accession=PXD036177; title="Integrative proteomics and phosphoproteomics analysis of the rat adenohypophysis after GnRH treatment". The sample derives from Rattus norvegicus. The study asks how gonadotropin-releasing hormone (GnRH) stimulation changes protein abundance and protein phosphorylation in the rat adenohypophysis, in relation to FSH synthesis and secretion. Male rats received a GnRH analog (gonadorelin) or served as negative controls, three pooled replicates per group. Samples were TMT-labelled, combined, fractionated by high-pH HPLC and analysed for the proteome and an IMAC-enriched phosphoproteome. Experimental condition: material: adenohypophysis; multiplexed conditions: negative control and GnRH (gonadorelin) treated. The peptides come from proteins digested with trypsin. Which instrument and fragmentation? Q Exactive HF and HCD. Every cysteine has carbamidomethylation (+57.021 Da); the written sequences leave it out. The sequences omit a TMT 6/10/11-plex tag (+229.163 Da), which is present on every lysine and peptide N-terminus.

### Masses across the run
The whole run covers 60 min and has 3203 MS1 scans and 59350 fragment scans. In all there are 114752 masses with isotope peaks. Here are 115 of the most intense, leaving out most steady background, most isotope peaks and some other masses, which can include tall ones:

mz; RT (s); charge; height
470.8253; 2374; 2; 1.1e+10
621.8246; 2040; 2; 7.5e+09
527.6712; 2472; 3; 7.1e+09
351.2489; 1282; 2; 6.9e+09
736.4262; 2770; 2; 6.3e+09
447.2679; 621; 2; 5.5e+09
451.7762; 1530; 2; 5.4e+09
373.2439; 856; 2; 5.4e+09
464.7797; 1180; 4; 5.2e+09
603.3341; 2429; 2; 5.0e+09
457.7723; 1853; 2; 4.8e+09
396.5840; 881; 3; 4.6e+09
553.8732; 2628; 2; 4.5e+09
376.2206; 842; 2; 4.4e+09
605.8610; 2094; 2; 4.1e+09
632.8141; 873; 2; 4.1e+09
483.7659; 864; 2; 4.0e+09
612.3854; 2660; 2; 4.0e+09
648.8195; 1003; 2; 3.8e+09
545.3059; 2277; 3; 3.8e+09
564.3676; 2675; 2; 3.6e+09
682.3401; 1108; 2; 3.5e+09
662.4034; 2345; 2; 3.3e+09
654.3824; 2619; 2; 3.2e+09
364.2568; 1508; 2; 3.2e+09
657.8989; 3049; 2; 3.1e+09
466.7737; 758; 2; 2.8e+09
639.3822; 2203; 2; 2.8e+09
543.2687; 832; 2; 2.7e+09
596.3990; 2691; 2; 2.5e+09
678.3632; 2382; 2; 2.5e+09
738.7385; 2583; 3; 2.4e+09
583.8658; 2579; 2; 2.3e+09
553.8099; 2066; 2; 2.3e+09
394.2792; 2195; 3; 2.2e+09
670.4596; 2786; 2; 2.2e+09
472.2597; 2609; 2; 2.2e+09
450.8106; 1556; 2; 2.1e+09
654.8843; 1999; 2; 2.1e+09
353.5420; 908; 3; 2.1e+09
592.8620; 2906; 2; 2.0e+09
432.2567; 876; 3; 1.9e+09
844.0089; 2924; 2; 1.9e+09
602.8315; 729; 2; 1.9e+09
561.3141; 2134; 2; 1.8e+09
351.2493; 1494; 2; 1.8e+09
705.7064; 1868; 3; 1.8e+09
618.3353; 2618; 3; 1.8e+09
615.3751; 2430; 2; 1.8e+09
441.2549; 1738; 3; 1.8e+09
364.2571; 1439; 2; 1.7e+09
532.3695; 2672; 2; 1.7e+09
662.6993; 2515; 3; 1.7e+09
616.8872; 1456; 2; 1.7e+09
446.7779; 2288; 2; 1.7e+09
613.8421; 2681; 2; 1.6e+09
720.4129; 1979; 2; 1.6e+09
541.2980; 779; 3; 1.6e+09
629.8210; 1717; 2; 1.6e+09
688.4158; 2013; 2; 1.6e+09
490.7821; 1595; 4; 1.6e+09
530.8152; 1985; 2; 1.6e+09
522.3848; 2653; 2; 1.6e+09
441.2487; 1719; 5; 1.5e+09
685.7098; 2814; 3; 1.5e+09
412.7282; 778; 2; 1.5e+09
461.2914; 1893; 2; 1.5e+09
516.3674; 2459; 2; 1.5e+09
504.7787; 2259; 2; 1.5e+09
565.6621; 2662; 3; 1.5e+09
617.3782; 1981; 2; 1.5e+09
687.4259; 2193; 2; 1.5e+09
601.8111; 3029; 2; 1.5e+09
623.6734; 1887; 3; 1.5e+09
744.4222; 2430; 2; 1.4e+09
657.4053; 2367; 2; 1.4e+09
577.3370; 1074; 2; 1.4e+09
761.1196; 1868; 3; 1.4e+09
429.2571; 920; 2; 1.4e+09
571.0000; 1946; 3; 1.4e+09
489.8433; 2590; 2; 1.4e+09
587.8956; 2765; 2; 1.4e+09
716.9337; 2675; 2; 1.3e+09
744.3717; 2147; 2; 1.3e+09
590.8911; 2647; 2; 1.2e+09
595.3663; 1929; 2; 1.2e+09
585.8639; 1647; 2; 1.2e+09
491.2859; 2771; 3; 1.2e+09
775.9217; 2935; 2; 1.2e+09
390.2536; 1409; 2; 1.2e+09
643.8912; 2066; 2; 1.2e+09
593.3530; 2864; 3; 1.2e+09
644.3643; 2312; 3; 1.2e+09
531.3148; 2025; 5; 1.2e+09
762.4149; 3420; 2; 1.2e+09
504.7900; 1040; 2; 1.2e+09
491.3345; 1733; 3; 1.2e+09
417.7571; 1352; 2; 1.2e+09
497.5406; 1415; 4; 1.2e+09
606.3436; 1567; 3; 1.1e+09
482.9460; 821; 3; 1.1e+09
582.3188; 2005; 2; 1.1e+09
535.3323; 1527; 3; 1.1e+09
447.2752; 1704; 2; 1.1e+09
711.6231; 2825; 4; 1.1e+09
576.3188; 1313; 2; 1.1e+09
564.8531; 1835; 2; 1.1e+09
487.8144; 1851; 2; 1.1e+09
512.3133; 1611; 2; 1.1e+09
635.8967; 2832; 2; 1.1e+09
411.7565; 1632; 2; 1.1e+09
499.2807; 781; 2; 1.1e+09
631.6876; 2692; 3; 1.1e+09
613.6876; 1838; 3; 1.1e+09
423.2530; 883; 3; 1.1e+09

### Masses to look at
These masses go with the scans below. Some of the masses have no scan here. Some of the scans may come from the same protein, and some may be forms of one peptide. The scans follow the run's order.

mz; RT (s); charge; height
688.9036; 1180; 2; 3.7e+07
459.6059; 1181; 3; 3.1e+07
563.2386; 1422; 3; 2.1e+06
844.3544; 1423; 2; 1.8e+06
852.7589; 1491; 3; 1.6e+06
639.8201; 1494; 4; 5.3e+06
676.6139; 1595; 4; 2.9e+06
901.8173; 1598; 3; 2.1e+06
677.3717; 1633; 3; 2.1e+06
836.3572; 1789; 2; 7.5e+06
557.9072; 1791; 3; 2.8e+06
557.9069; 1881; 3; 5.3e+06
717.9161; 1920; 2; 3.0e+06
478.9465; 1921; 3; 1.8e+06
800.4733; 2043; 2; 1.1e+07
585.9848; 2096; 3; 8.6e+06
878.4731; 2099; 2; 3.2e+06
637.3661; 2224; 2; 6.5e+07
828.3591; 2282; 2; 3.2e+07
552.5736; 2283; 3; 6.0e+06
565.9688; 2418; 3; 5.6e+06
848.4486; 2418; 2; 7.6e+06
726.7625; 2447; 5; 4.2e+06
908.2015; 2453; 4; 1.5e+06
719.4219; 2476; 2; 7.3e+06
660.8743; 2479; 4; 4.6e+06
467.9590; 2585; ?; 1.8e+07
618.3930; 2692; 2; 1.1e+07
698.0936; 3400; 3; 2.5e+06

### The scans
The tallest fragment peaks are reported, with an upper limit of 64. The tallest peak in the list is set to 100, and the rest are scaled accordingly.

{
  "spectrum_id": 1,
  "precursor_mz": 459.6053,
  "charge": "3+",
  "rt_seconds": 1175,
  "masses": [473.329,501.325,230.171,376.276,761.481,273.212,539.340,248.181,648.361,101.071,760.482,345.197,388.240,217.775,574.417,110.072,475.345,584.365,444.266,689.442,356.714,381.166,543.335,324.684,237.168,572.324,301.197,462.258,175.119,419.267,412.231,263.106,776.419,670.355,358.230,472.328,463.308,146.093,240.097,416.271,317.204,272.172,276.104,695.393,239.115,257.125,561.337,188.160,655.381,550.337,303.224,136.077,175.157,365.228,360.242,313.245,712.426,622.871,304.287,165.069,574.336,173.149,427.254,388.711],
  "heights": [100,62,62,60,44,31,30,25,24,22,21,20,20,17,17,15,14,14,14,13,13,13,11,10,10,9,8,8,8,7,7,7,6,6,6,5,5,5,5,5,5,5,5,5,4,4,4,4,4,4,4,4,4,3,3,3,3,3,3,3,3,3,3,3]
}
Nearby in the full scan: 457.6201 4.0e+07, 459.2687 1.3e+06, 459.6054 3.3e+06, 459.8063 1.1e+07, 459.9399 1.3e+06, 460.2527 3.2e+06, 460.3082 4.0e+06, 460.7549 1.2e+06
Peak annotations:
101.071,Q immonium
230.171,tag ion
237.168,y2 2+
301.197,y3 2+
317.204,b1
356.714,y4-NH3 2+
360.242,a2
365.228,y4 2+
376.276,y1
388.240,b2
473.329,y2
501.325,b3
584.365,y3-NH3
648.361,b4
712.426,y4-NH3
776.419,b5
Top candidate: SALM[+15.9949]QQPK
How sure: very strong
From: Peptidylglycine alpha-amidating monooxygenase (Pam, P14925)

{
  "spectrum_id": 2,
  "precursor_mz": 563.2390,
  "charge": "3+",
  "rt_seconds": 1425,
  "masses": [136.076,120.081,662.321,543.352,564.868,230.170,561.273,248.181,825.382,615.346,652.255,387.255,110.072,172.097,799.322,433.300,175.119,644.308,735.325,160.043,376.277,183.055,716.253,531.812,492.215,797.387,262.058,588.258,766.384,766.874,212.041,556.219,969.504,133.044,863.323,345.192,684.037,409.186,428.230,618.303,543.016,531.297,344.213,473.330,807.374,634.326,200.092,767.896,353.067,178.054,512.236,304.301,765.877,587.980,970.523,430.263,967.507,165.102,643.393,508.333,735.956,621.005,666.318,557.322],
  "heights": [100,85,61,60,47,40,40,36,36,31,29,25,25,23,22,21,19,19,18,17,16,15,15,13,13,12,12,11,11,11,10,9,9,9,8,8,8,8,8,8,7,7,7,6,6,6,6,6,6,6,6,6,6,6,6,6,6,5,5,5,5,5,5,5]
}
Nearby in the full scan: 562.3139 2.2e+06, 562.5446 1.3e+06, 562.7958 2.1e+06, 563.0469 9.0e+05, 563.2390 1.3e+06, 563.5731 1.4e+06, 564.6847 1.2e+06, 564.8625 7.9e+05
Peak annotations:
120.081,F immonium
133.044,C(cam) immonium
136.076,Y immonium
175.119,y1
230.170,tag ion
345.192,y3-CH4SO
409.186,y3
556.219,y4
561.273,b3
634.326,a4
644.308,b4-H2O
652.255,y5-CH4SO
662.321,b4
716.253,y5
797.387,a5
799.322,y6-CH4SO
807.374,b5-H2O
825.382,b5
863.323,y6
Top candidate: ESDTYFCM[+15.9949]SM[+15.9949]R
How sure: very strong
From: Peptidylglycine alpha-amidating monooxygenase (Pam, P14925)

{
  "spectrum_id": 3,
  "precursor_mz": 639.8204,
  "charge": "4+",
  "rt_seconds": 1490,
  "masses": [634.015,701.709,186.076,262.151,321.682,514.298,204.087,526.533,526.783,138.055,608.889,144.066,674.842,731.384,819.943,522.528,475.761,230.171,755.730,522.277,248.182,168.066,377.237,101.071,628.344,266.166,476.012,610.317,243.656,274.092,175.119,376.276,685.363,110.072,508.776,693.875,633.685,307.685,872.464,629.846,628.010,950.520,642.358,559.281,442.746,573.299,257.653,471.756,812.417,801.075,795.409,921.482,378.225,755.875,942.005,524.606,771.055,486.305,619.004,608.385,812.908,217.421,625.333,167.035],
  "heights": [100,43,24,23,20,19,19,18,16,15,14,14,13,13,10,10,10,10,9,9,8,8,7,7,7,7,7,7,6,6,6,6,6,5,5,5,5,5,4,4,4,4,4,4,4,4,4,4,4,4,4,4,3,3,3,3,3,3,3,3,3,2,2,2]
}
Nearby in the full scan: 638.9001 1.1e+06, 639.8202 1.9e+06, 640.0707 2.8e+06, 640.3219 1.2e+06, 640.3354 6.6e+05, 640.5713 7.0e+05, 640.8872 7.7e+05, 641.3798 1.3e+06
Peak annotations:
101.071,Q immonium
110.072,H immonium
138.055,ox HexNAc fragment
144.066,ox HexNAc fragment
168.066,ox HexNAc-2H2O
175.119,y1
186.076,ox HexNAc-H2O
204.087,ox HexNAc
230.171,tag ion
257.653,b2 2+
262.151,y2
274.092,ox NeuAc-H2O
321.682,b3 2+
377.237,b1
378.225,b4 2+
442.746,b5 2+
475.761,Y0 4+
476.012,Y0 4+ iso1
486.305,a2
508.776,y9 2+
514.298,b2
526.533,Y1 4+
526.783,Y1 4+ iso1
559.281,y5
573.299,y10 2+
625.333,b3-NH3
629.846,y11 2+
634.015,Y0 3+
642.358,b3
685.363,y12-NH3 2+
693.875,y12 2+
701.709,Y1 3+
819.943,b12 2+
950.520,Y0 2+
Top candidate: FHQLESTLRPAESR and O-linked sugar of composition HexNAc1Hex1NeuAc1 (+656.228 Da), position not fixed by the fragments
How sure: strong
From: Peptidylglycine alpha-amidating monooxygenase (Pam, P14925)

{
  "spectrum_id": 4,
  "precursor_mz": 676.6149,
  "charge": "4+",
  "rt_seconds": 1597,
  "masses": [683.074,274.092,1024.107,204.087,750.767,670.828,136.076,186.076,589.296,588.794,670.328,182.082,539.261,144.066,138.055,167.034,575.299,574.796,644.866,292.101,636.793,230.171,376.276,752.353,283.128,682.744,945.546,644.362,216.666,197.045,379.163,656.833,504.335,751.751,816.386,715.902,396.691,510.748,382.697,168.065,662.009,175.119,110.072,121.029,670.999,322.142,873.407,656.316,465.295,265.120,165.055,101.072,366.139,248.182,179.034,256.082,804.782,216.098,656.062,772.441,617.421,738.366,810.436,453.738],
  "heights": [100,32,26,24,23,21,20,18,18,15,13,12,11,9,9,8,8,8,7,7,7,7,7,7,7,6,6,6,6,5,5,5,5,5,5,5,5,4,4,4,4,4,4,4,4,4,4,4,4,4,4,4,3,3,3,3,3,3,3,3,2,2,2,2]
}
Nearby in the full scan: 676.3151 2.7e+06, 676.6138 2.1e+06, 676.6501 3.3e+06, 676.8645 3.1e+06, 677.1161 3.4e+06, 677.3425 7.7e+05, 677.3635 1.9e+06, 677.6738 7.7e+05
Peak annotations: none made
Top candidate: not identified

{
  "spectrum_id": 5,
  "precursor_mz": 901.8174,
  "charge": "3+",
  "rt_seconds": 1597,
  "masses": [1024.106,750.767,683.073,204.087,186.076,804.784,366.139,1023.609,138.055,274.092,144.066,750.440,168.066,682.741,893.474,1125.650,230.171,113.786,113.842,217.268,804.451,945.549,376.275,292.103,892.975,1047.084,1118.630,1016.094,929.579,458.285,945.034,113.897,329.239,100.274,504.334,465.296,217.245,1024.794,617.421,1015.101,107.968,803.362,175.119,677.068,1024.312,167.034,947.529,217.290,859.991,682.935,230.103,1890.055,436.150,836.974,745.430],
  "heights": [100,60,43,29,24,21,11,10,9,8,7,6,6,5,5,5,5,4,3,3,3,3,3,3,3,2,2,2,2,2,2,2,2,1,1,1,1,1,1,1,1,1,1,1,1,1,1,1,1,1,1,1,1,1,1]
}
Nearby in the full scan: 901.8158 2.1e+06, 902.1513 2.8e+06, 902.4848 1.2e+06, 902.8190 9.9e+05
Peak annotations:
138.055,ox HexNAc fragment
144.066,ox HexNAc fragment
168.066,ox HexNAc-2H2O
186.076,ox HexNAc-H2O
204.087,ox HexNAc
230.171,tag ion
274.092,ox NeuAc-H2O
292.103,ox NeuAc
329.239,b1
366.139,ox HexHexNAc
376.275,y1
458.285,b2
465.296,b4 2+
504.334,y2
617.421,y3
683.073,Y0 3+
750.767,Y1 3+
859.991,y11 2+
929.579,b4
1024.106,Y0 2+
1118.630,y8
1125.650,Y1 2+
Top candidate: VENKPTSSELQK + O-linked sugar of composition HexNAc1Hex1NeuAc1 (+656.228 Da) (site open)
How sure: strong
From: Peptidylglycine alpha-amidating monooxygenase (Pam, P14925)

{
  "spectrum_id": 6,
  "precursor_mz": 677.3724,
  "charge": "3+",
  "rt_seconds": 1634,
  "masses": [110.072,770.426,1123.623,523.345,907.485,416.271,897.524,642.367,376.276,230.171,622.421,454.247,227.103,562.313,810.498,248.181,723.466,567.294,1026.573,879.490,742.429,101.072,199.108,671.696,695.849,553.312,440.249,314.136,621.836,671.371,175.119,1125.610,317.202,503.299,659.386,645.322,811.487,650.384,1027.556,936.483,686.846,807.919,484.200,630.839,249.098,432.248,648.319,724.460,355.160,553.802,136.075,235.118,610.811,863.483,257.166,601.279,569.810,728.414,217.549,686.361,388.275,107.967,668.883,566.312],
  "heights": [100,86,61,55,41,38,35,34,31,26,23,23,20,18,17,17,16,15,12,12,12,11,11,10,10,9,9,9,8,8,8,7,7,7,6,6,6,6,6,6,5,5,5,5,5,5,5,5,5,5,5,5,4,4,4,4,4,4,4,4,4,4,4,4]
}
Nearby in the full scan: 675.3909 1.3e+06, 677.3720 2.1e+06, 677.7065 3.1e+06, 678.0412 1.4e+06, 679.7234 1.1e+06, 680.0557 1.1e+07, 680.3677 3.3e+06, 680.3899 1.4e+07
Peak annotations:
101.072,Q immonium
110.072,H immonium
199.108,internal PE-CO
227.103,internal PE
230.171,tag ion
235.118,internal HP
314.136,internal PES
317.202,b1
355.160,internal PEQ
376.276,y1
388.275,a2
416.271,b2
454.247,b6 2+
523.345,y2
553.312,y8-H2O 2+
553.802,y8-NH3 2+
562.313,y8 2+
567.294,b8 2+
610.811,b9 2+
621.836,y9-H2O 2+
622.421,y3
630.839,y9 2+
642.367,b4
645.322,b10-H2O 2+
671.371,prec-H2O 3+
671.696,prec-NH3 3+
686.361,y10-NH3 2+
695.849,b11-H2O 2+
723.466,y4
742.429,a5
770.426,b5
807.919,y12 2+
810.498,y5
879.490,a6
897.524,y6
907.485,b6
1026.573,y7
1123.623,y8
Top candidate: SVPEQHPESSTVFK
How sure: very strong
From: CCAAT/enhancer-binding protein zeta (Cebpz, D3ZNU1)

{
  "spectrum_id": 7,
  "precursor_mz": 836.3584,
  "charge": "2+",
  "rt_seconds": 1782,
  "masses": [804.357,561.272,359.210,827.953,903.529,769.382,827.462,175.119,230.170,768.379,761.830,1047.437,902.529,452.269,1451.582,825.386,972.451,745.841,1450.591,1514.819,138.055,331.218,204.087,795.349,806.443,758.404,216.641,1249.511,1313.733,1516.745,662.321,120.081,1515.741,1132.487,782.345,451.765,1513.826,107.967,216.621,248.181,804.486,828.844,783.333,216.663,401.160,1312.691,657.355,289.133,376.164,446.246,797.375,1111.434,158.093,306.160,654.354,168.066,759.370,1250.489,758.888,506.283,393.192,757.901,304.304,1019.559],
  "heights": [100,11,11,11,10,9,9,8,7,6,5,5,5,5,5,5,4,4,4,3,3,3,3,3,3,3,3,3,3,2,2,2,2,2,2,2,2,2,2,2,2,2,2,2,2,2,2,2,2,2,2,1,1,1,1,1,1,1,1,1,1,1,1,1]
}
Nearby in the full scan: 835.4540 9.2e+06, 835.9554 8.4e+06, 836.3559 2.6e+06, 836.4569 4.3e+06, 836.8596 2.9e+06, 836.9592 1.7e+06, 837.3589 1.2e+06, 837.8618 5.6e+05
Relative to scan 2, the neutral mass is about 15.99 Da lighter. Shared peaks include scan 2's b3, b4, b5 and y1. Shifted by that mass: that scan's y3 to 393.192.
Peak annotations:
120.081,F immonium
158.093,y1-NH3
175.119,y1
230.170,tag ion
289.133,y2-NH3
306.160,y2
331.218,a1
359.210,b1
376.164,y3-NH3
393.192,y3
446.246,b2
561.272,b3
662.321,b4
783.333,y6-CH4SO
804.357,prec-CH4SO 2+
825.386,b5
972.451,b6
1047.437,y8-CH4SO
1111.434,y8
1132.487,b7
Top candidate: ESDTYFCM[+15.9949]SMR
How sure: very strong
From: Peptidylglycine alpha-amidating monooxygenase (Pam, P14925)

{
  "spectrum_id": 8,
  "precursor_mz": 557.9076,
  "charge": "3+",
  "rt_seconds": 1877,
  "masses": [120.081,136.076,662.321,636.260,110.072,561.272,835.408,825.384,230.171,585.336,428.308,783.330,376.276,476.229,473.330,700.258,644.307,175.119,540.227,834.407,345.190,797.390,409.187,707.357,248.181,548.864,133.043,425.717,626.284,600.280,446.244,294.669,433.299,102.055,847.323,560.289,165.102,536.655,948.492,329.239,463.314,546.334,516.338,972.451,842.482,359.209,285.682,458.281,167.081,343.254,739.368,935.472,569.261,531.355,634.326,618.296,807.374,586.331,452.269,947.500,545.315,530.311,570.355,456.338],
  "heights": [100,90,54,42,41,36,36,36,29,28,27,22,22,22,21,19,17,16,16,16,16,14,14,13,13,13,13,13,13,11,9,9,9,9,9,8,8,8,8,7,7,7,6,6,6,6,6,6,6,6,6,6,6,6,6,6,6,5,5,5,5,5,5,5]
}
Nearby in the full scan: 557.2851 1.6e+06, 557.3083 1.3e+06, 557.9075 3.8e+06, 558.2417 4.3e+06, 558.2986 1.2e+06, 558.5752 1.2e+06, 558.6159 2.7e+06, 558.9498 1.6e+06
The same neutral mass as scan 7, in a different charge state, but 2 min later. A modification may sit on another residue here, which would move the fragments between the two sites. The peaks in common include that scan's b2, b3, b4, b5, b6 and y1.
Peak annotations:
102.055,E immonium
120.081,F immonium
133.043,C(cam) immonium
136.076,Y immonium
175.119,y1
230.171,tag ion
345.190,y3-CH4SO
409.187,y3
446.244,b2
476.229,y4-CH4SO
540.227,y4
561.272,b3
634.326,a4
636.260,y5-CH4SO
644.307,b4-H2O
662.321,b4
700.258,y5
783.330,y6-CH4SO
797.390,a5
807.374,b5-H2O
825.384,b5
847.323,y6
972.451,b6
Top candidate: ESDTYFCMSM[+15.9949]R
How sure: strong
From: Peptidylglycine alpha-amidating monooxygenase (Pam, P14925)

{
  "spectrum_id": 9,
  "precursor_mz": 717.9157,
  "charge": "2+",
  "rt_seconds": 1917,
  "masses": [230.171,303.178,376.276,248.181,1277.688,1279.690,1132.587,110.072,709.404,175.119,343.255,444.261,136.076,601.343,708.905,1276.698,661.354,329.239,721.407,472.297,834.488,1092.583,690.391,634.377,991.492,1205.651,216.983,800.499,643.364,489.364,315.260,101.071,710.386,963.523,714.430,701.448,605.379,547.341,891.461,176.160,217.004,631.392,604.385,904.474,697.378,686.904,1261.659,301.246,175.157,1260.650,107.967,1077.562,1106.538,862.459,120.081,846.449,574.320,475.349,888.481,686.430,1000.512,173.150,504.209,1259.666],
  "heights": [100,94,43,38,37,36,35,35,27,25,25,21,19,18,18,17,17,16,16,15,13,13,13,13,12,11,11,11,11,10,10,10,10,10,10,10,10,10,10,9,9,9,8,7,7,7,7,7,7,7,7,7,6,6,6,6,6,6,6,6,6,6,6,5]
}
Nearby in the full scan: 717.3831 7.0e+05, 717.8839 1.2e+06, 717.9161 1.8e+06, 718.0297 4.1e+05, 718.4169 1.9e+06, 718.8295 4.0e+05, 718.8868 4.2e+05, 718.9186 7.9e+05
Peak annotations:
230.171,tag ion
315.260,a1
343.255,b1
376.276,y1
472.297,b2
547.341,y3
601.343,b3
634.377,y4
686.430,a4
708.905,prec-H2O 2+
709.404,prec-NH3 2+
714.430,b4
721.407,y5
834.488,y6
888.481,b6
963.523,y7
1092.583,y8
Top candidate: LEELSSGNK
How sure: very strong
From: CCAAT/enhancer-binding protein zeta (Cebpz, D3ZNU1)

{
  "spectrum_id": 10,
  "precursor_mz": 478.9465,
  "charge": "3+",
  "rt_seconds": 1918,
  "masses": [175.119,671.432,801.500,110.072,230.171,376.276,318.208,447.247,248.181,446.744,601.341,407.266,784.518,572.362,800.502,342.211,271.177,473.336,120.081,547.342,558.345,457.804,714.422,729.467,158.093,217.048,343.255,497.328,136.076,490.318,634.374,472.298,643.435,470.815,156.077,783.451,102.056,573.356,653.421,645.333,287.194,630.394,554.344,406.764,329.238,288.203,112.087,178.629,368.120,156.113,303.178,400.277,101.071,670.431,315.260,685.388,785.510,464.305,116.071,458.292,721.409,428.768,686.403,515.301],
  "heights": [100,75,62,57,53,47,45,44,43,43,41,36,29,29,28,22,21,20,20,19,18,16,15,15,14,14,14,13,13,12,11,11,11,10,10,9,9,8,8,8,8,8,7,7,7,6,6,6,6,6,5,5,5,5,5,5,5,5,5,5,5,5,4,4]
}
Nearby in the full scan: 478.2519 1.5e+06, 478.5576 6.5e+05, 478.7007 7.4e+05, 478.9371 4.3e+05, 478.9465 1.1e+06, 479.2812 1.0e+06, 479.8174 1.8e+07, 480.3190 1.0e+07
Same neutral mass as scan 9, in a different charge state and at about the same time. The peaks in common include scan 9's b1, b2, b3, b4, y1, y3, y4 and y5.
Peak annotations:
102.056,E immonium
230.171,tag ion
315.260,a1
343.255,b1
376.276,y1
472.298,b2
490.318,y2
547.342,y3
601.341,b3
634.374,y4
714.422,b4
721.409,y5
783.451,b5-H2O
Top candidate: LEELSSGNK
How sure: very strong
From: CCAAT/enhancer-binding protein zeta (Cebpz, D3ZNU1)

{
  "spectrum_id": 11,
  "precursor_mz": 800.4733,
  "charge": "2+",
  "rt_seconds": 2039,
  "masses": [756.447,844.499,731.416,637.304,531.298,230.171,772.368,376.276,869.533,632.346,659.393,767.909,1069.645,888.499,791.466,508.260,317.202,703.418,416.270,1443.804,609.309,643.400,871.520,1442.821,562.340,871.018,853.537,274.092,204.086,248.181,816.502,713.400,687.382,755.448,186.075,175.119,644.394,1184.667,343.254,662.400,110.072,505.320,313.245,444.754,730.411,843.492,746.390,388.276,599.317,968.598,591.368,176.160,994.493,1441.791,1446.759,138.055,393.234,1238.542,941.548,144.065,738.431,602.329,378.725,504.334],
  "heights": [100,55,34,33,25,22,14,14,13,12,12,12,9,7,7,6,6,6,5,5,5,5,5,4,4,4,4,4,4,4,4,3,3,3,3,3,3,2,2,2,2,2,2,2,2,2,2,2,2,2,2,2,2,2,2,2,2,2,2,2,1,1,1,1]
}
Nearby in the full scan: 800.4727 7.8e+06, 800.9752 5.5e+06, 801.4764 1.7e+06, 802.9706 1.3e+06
Peak annotations:
230.171,tag ion
317.202,b1
376.276,y1
378.725,y5 2+
388.276,a2
416.270,b2
505.320,y2
531.298,b3
562.340,y3
632.346,b4
659.393,y4
703.418,a5
713.400,b5-H2O
731.416,b5
738.431,y5-H2O
756.447,y5
791.466,prec-H2O 2+
816.502,a6
844.499,b6
869.533,y6
941.548,b7
968.598,y7
1069.645,y8
1184.667,y9
Top candidate: SVDTVIPPGEK
How sure: very strong
From: Peptidylglycine alpha-amidating monooxygenase (Pam, P14925)

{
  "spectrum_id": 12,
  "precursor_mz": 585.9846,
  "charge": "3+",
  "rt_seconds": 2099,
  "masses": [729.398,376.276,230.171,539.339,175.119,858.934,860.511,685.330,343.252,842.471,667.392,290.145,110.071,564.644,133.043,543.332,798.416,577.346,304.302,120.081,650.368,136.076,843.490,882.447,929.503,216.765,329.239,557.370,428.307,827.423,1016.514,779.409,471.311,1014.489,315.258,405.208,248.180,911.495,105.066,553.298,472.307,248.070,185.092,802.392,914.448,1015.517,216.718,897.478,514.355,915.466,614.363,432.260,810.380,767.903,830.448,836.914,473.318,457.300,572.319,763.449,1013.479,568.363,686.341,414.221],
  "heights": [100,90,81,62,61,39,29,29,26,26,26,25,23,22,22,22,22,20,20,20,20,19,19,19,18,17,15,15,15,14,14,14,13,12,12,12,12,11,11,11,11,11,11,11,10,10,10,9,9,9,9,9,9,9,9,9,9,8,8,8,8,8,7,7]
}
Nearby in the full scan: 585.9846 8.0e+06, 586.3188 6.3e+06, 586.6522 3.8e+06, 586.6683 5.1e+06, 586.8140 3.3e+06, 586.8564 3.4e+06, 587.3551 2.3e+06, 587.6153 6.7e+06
Peak annotations:
133.043,C(cam) immonium
136.076,Y immonium
230.171,tag ion
329.239,b1
376.276,y1
405.208,y8 3+
414.221,y4 2+
428.307,b2
539.339,y2
543.332,b3
614.363,b4
650.368,y3-NH3
667.392,y3
729.398,b5
827.423,y4
842.471,b6
911.495,b7-H2O
914.448,y5
929.503,b7
Top candidate: VVN[+0.9840]ADISCQYK
How sure: very strong
From: Peptidylglycine alpha-amidating monooxygenase (Pam, P14925)

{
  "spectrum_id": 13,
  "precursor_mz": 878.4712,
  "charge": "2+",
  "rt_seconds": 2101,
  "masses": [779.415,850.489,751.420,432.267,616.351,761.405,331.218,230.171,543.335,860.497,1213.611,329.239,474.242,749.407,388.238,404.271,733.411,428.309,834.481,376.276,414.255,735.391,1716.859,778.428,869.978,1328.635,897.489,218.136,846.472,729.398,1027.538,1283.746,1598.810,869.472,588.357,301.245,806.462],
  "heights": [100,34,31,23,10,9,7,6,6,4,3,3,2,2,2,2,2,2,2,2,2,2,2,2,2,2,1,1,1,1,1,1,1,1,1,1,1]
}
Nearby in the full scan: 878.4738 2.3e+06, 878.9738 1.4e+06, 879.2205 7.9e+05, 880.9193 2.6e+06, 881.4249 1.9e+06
The same neutral mass as scan 12, at another charge and at about the same time. The peaks in common include scan 12's b1, b2, b3, b5 and y1.
Peak annotations:
230.171,tag ion
301.245,a1
329.239,b1
376.276,y1
428.309,b2
543.335,b3
729.398,b5
869.472,prec-H2O 2+
869.978,prec-H2O 2+ iso1
1027.538,y6
1213.611,y8
1328.635,y9
Top candidate: VVN[+0.9840]ADISCQYK
How sure: moderate
From: Peptidylglycine alpha-amidating monooxygenase (Pam, P14925), if the peptide is right

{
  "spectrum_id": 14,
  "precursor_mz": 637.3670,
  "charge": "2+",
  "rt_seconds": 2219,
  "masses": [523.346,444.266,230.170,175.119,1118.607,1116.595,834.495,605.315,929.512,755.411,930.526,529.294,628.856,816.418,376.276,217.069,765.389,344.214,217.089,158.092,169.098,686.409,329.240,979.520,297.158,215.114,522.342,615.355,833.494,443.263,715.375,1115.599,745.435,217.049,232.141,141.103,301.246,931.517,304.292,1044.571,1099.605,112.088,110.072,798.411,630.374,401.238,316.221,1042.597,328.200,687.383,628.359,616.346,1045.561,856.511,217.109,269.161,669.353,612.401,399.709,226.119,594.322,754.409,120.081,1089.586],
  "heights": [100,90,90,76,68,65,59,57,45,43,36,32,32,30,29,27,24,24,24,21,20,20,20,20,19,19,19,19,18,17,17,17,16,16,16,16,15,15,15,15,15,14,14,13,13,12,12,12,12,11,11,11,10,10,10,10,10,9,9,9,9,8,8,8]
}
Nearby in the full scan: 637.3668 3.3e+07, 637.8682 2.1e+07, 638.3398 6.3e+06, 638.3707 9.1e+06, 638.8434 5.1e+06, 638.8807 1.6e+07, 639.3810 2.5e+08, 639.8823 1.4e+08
Peak annotations:
112.088,R-NH3 immonium
158.092,y1-NH3
175.119,y1
215.114,y2-NH3
230.170,tag ion
232.141,y2
316.221,a1
328.200,y3-NH3
344.214,b1
401.238,b2
529.294,b3
628.359,prec-H2O 2+
628.856,prec-NH3 2+
687.383,a4
715.375,b4
745.435,y6
798.411,b5-H2O
816.418,b5
929.512,b6
930.526,y8
1042.597,b7
1099.605,b8
Top candidate: NGQWTLIGR
How sure: very strong
From: Peptidylglycine alpha-amidating monooxygenase (Pam, P14925)

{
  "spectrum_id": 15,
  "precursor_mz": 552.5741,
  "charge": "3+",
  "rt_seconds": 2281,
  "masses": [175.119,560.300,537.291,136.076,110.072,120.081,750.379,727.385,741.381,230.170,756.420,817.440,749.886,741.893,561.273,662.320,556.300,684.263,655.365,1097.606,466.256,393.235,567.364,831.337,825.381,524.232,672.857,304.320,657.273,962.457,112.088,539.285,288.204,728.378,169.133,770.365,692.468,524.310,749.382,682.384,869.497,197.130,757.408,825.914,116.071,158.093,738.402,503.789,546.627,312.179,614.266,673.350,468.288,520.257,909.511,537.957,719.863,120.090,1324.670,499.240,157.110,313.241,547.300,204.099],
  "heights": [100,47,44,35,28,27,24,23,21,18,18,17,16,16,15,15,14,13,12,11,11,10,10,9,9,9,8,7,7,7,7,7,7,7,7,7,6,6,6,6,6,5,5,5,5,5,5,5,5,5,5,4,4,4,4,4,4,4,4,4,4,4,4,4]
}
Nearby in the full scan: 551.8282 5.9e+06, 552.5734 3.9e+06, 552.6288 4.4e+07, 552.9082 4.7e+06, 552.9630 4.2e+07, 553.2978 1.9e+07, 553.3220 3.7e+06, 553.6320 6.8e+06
Against scan 8, the neutral mass is about 16.00 Da lighter. Shared peaks include that scan's b3, b4, b5 and y1. Shifted by that mass: scan 8's y4 to 524.232, y5 to 684.263, y6 to 831.337.
Peak annotations:
112.088,R-NH3 immonium
120.081,F immonium
136.076,Y immonium
157.110,y1-H2O
158.093,y1-NH3
175.119,y1
230.170,tag ion
524.232,y4
561.273,b3
662.320,b4
684.263,y5
825.381,b5
831.337,y6
Top candidate: ESDTYFCMSMR
How sure: very strong
From: Peptidylglycine alpha-amidating monooxygenase (Pam, P14925)

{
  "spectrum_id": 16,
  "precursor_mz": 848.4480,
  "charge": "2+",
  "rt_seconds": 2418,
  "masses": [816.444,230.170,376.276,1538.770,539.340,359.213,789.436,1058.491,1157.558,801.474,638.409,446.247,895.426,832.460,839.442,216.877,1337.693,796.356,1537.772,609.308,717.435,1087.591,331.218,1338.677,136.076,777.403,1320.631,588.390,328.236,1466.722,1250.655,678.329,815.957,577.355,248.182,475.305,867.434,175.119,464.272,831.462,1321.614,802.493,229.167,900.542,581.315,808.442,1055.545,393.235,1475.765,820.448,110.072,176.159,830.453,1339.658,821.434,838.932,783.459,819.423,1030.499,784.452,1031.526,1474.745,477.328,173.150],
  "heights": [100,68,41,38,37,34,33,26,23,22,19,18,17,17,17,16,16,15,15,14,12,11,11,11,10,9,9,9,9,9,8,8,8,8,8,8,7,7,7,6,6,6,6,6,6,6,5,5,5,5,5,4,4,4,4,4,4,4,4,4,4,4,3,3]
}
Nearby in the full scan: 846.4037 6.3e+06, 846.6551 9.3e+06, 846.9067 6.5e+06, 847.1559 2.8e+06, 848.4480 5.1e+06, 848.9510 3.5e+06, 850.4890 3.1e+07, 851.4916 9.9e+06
Peak annotations:
136.076,Y immonium
230.170,tag ion
376.276,y1
393.235,b1
464.272,b2
477.328,y2
577.355,b3
839.442,prec-H2O 2+
867.434,y5-H2O
1055.545,y7-CH4SO
1320.631,b9
Top candidate: YALSFM[+15.9949]TCTK
How sure: strong
From: Peptidylglycine alpha-amidating monooxygenase (Pam, P14925)

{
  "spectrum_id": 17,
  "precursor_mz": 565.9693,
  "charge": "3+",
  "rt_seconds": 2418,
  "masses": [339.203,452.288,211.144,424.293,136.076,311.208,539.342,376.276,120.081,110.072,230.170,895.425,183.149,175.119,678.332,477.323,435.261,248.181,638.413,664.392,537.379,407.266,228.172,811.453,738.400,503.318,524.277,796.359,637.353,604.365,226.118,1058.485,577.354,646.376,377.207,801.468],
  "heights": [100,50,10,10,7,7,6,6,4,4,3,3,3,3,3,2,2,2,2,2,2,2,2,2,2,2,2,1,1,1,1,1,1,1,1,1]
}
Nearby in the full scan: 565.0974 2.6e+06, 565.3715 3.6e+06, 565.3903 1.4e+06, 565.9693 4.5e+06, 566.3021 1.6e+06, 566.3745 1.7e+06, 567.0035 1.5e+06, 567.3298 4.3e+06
Same neutral mass as scan 16, in a different charge state and at about the same time. The peaks in common include that scan's b3, y1 and y2.
Peak annotations:
120.081,F immonium
136.076,Y immonium
230.170,tag ion
376.276,y1
477.323,y2
577.354,b3
637.353,y3
646.376,b4-H2O
664.392,b4
738.400,y4
811.453,b5
Top candidate: YALSFM[+15.9949]TCTK
How sure: strong
From: Peptidylglycine alpha-amidating monooxygenase (Pam, P14925)

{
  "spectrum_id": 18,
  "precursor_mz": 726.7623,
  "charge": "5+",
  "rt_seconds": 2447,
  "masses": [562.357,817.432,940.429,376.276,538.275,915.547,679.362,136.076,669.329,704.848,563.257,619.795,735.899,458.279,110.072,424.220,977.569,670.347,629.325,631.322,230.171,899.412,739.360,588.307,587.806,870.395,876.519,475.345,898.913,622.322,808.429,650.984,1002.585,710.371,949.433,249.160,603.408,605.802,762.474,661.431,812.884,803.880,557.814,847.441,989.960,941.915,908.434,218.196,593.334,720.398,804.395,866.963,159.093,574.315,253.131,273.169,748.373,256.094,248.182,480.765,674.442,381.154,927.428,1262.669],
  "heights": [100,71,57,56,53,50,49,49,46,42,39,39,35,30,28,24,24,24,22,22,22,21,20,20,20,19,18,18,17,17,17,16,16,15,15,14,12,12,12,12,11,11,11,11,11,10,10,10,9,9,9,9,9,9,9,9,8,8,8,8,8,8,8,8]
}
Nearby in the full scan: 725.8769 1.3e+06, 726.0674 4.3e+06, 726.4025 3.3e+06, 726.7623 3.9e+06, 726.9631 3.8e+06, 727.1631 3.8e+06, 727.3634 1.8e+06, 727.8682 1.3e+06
Peak annotations:
110.072,H immonium
136.076,Y immonium
159.093,W immonium
230.171,tag ion
273.169,y2-NH3 2+
376.276,y1
381.154,internal GDAH
480.765,y6-NH3 2+
557.814,y7 2+
562.357,y2
563.257,b7 2+
593.334,y8 2+
619.795,b8 2+
629.325,b3
661.431,y3
669.329,b9 2+
670.347,y10-H2O 2+
679.362,y10 2+
704.848,b10 2+
735.899,y11 2+
739.360,b11-H2O 2+
748.373,b11 2+
762.474,y4
803.880,b12-H2O 2+
808.429,y12-H2O 2+
812.884,b12 2+
817.432,y12 2+
866.963,y13 2+
870.395,b13 2+
876.519,y5
898.913,b14 2+
899.412,b14 2+ iso1
940.429,b15-H2O 2+
949.433,b15 2+
977.569,y6
989.960,b16-H2O 2+
Top candidate: HFDM[+15.9949]PHDIVASEDGTVYIGDAHTNTVWK
How sure: very strong
From: Peptidylglycine alpha-amidating monooxygenase (Pam, P14925)

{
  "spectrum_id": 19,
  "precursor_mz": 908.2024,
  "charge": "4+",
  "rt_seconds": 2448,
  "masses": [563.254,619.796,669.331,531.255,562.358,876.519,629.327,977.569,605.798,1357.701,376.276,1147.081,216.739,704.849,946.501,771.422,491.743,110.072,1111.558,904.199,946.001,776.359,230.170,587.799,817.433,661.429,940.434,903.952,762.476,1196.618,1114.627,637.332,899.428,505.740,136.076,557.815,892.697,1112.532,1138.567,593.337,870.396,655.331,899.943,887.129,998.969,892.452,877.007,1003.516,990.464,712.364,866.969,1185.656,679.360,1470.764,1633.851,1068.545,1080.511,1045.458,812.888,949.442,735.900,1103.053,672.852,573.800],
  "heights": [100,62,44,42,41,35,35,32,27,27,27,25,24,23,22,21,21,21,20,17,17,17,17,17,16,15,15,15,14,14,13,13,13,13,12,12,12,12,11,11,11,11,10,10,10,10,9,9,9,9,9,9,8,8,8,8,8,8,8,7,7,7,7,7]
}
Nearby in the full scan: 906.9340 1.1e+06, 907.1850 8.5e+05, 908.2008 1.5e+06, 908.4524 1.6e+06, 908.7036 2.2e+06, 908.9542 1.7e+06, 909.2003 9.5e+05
The same neutral mass as scan 18, at another charge and at about the same time. The peaks in common include that scan's y5, y6, y7 2+, y8 2+, y10 2+, y11 2+, y12 2+ and y13 2+.
Peak annotations:
110.072,H immonium
136.076,Y immonium
230.170,tag ion
376.276,y1
505.740,b6 2+
557.815,y7 2+
562.358,y2
563.254,b7 2+
593.337,y8 2+
619.796,b8 2+
629.327,b3
661.429,y3
669.331,b9 2+
679.360,y10 2+
704.849,b10 2+
712.364,y17 3+
735.900,y11 2+
762.476,y4
776.359,b4
812.888,b12 2+
817.433,y12 2+
866.969,y13 2+
870.396,b13 2+
876.519,y5
903.952,prec-NH3 4+
904.199,prec-NH3 4+ iso1
940.434,b15-H2O 2+
946.001,y15 2+
946.501,y15 2+ iso1
949.442,b15 2+
977.569,y6
990.464,b25 3+
998.969,b16 2+
1003.516,y16 2+
1080.511,b17 2+
1103.053,y18-NH3 2+
1111.558,y18 2+
1114.627,y7
1138.567,y19-NH3 2+
1147.081,y19 2+
1185.656,y8
1196.618,y20 2+
1357.701,y10
1633.851,y12
Top candidate: HFDM[+15.9949]PHDIVASEDGTVYIGDAHTNTVWK
How sure: very strong
From: Peptidylglycine alpha-amidating monooxygenase (Pam, P14925)

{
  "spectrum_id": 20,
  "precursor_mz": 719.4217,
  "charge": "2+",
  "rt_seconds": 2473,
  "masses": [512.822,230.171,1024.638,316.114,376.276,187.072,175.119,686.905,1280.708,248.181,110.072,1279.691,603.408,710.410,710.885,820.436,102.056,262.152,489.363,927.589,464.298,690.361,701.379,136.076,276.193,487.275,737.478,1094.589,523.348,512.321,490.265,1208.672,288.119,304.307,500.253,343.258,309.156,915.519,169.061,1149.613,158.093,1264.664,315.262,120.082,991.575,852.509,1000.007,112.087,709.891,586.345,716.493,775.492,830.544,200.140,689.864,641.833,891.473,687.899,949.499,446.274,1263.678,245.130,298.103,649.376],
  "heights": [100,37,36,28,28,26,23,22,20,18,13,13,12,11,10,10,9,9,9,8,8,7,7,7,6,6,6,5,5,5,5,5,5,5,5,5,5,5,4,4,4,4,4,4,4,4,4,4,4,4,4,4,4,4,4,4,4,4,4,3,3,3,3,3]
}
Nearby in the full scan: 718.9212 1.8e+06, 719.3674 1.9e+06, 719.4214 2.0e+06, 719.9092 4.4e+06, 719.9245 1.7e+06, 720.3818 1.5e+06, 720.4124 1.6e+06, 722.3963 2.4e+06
Peak annotations:
102.056,E immonium
120.082,F immonium
230.171,tag ion
376.276,y1
487.275,b2
523.348,y2
586.345,b3
701.379,b4
737.478,y4
852.509,y5
Top candidate: EQVDTLFK
How sure: strong
From: CCAAT/enhancer-binding protein zeta (Cebpz, D3ZNU1)

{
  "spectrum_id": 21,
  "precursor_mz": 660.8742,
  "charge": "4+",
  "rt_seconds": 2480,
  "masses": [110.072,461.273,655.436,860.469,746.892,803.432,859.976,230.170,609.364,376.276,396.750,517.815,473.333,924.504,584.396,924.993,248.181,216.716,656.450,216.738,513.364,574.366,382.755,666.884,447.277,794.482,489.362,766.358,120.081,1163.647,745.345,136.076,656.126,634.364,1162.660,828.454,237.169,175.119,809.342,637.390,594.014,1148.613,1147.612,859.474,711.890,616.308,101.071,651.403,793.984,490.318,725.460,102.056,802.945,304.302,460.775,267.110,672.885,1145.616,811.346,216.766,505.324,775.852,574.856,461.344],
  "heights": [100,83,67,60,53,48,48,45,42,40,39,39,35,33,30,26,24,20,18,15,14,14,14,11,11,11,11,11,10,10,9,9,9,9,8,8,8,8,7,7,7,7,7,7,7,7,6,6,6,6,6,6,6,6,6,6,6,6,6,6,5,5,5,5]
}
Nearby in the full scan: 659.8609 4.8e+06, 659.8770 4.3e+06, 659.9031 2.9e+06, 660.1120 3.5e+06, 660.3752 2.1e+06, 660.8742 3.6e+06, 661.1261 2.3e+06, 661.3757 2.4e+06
Peak annotations:
102.056,E immonium
110.072,H immonium
230.170,tag ion
267.110,internal HE
376.276,y1
396.750,b6 2+
461.273,b7 2+
505.324,y2
513.364,b3
517.815,b8 2+
574.366,b9 2+
584.396,b4
594.014,b12 3+
609.364,y6 2+
634.364,y3
655.436,b5
656.126,prec-H2O 4+
666.884,y7 2+
711.890,b11 2+
746.892,y8 2+
803.432,y9 2+
859.976,y10 2+
860.469,y5
924.504,y11 2+
Top candidate: ALVAAHELLCDKPEEEK with an M+1 precursor
How sure: very strong
From: CCAAT/enhancer-binding protein zeta (Cebpz, D3ZNU1)

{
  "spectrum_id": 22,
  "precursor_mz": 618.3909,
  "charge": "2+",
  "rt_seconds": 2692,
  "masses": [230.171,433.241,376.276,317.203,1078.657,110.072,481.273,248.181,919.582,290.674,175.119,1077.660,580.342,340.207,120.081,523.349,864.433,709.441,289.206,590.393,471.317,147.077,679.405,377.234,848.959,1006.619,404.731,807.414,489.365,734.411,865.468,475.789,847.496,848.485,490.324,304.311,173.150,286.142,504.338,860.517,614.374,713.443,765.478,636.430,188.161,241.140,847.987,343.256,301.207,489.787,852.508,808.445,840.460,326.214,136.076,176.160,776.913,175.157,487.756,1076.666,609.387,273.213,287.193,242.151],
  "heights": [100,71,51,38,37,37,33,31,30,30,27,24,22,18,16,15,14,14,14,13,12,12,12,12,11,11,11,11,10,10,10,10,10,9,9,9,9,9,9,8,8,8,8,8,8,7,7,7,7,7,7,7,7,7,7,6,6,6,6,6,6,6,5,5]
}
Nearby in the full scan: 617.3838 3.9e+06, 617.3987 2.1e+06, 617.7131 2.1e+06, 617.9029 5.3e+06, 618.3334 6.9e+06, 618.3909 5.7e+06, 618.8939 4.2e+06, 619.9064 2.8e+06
Peak annotations:
120.081,F immonium
230.171,tag ion
289.206,a1
317.203,b1
376.276,y1
523.349,y2
609.387,prec-H2O 2+
614.374,b4
709.441,y4
713.443,b5
860.517,b6
919.582,y6
Top candidate: SPLSVFK
How sure: strong
From: Peptidylglycine alpha-amidating monooxygenase (Pam, P14925)
Likely also present: DLFSDGHSEFLK, 3+, precursor 618.33. Ions: y2 489.365, y3 636.430, y4 765.478, b5 807.414, y5 852.508, b6 864.433

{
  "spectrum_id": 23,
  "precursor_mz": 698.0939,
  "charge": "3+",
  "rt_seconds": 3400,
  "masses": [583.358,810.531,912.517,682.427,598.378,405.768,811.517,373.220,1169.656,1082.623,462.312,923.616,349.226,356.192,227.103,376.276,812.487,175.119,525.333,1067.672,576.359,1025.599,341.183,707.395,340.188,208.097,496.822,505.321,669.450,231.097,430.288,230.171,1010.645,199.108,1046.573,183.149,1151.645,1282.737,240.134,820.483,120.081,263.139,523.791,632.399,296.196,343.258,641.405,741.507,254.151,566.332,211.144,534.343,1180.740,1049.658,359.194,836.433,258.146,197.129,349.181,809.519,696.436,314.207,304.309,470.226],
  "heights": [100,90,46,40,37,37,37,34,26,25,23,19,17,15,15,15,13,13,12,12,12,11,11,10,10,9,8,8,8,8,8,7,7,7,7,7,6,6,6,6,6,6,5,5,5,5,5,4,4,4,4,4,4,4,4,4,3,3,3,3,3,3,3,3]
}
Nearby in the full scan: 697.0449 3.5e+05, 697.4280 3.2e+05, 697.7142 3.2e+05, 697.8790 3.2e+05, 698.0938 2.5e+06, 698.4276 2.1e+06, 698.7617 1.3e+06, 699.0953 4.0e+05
Peak annotations:
175.119,y1
183.149,internal PI-CO
197.129,internal VP
199.108,internal PT
211.144,internal PI
230.171,tag ion
231.097,internal TE
240.134,internal LSG-H2O
258.146,internal LSG
296.196,internal LLS-H2O
314.207,internal LLS
343.258,b1
356.192,y3-NH3
359.194,internal SGLT
373.220,y3
430.288,b2
566.332,y5-NH3
583.358,y5
598.378,b4
682.427,y6
810.531,b6
912.517,y8
923.616,b7
1010.645,b8
1025.599,y9
1049.658,b9-H2O
1067.672,b9
1082.623,y10
1151.645,y11-H2O
1169.656,y11
1282.737,y12
Top candidate: LSPAVLLSGLTEVPIPTR
How sure: very strong
From: Electroneutral sodium bicarbonate exchanger 1 (Slc4a8, Q6RVG2)

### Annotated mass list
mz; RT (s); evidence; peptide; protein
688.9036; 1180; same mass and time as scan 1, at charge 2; SALM[+15.9949]QQPK; Pam
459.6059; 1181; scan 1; SALM[+15.9949]QQPK; Pam
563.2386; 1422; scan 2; ESDTYFCM[+15.9949]SM[+15.9949]R; Pam
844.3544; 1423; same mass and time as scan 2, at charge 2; ESDTYFCM[+15.9949]SM[+15.9949]R; Pam
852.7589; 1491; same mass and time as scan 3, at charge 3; FHQLESTLRPAESR with O-linked sugar of composition HexNAc1Hex1NeuAc1 (+656.228 Da); the site is not settled; Pam
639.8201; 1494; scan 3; FHQLESTLRPAESR with O-linked sugar of composition HexNAc1Hex1NeuAc1 (+656.228 Da); the site is not settled; Pam
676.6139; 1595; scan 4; unknown; -
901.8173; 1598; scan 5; VENKPTSSELQK with O-linked sugar of composition HexNAc1Hex1NeuAc1 (+656.228 Da); the site is not settled; Pam
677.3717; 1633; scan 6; SVPEQHPESSTVFK; Cebpz
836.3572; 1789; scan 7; ESDTYFCM[+15.9949]SMR; Pam
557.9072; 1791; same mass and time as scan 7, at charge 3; ESDTYFCM[+15.9949]SMR; Pam
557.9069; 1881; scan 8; ESDTYFCMSM[+15.9949]R; Pam
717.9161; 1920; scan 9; LEELSSGNK; Cebpz
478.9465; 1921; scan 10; LEELSSGNK; Cebpz
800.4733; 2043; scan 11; SVDTVIPPGEK; Pam
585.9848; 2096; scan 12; VVN[+0.9840]ADISCQYK; Pam
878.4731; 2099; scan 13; VVN[+0.9840]ADISCQYK (uncertain); Pam, if the peptide is right
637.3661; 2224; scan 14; NGQWTLIGR; Pam
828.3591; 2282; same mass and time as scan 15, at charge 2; ESDTYFCMSMR; Pam
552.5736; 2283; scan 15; ESDTYFCMSMR; Pam
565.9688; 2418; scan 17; YALSFM[+15.9949]TCTK; Pam
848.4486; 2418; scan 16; YALSFM[+15.9949]TCTK; Pam
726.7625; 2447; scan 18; HFDM[+15.9949]PHDIVASEDGTVYIGDAHTNTVWK; Pam
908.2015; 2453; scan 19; HFDM[+15.9949]PHDIVASEDGTVYIGDAHTNTVWK; Pam
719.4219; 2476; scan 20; EQVDTLFK; Cebpz
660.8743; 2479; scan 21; ALVAAHELLCDKPEEEK with an M+1 precursor; Cebpz
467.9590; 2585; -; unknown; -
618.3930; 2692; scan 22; SPLSVFK; Pam
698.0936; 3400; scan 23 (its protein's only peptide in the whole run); LSPAVLLSGLTEVPIPTR; Slc4a8 (rests on one peptide)

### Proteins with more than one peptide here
- Scans 1, 2, 3, 5, 7, 8, 11, 12, 14, 15, 16, 17, 18, 19 and 22: 10 peptides of Peptidylglycine alpha-amidating monooxygenase (Pam, P14925). These scans cover residues 28-34, 75-85, 209-230, 257-265, 327-336, 376-383, 466-479, 781-808 and 841-852 of its 976 residues. Scan 13 may belong here too.
- Scans 6, 9, 10, 20 and 21: 4 peptides of CCAAT/enhancer-binding protein zeta (Cebpz, D3ZNU1). These scans cover residues 138-151, 309-317, 359-375 and 500-507 of its 1045 residues.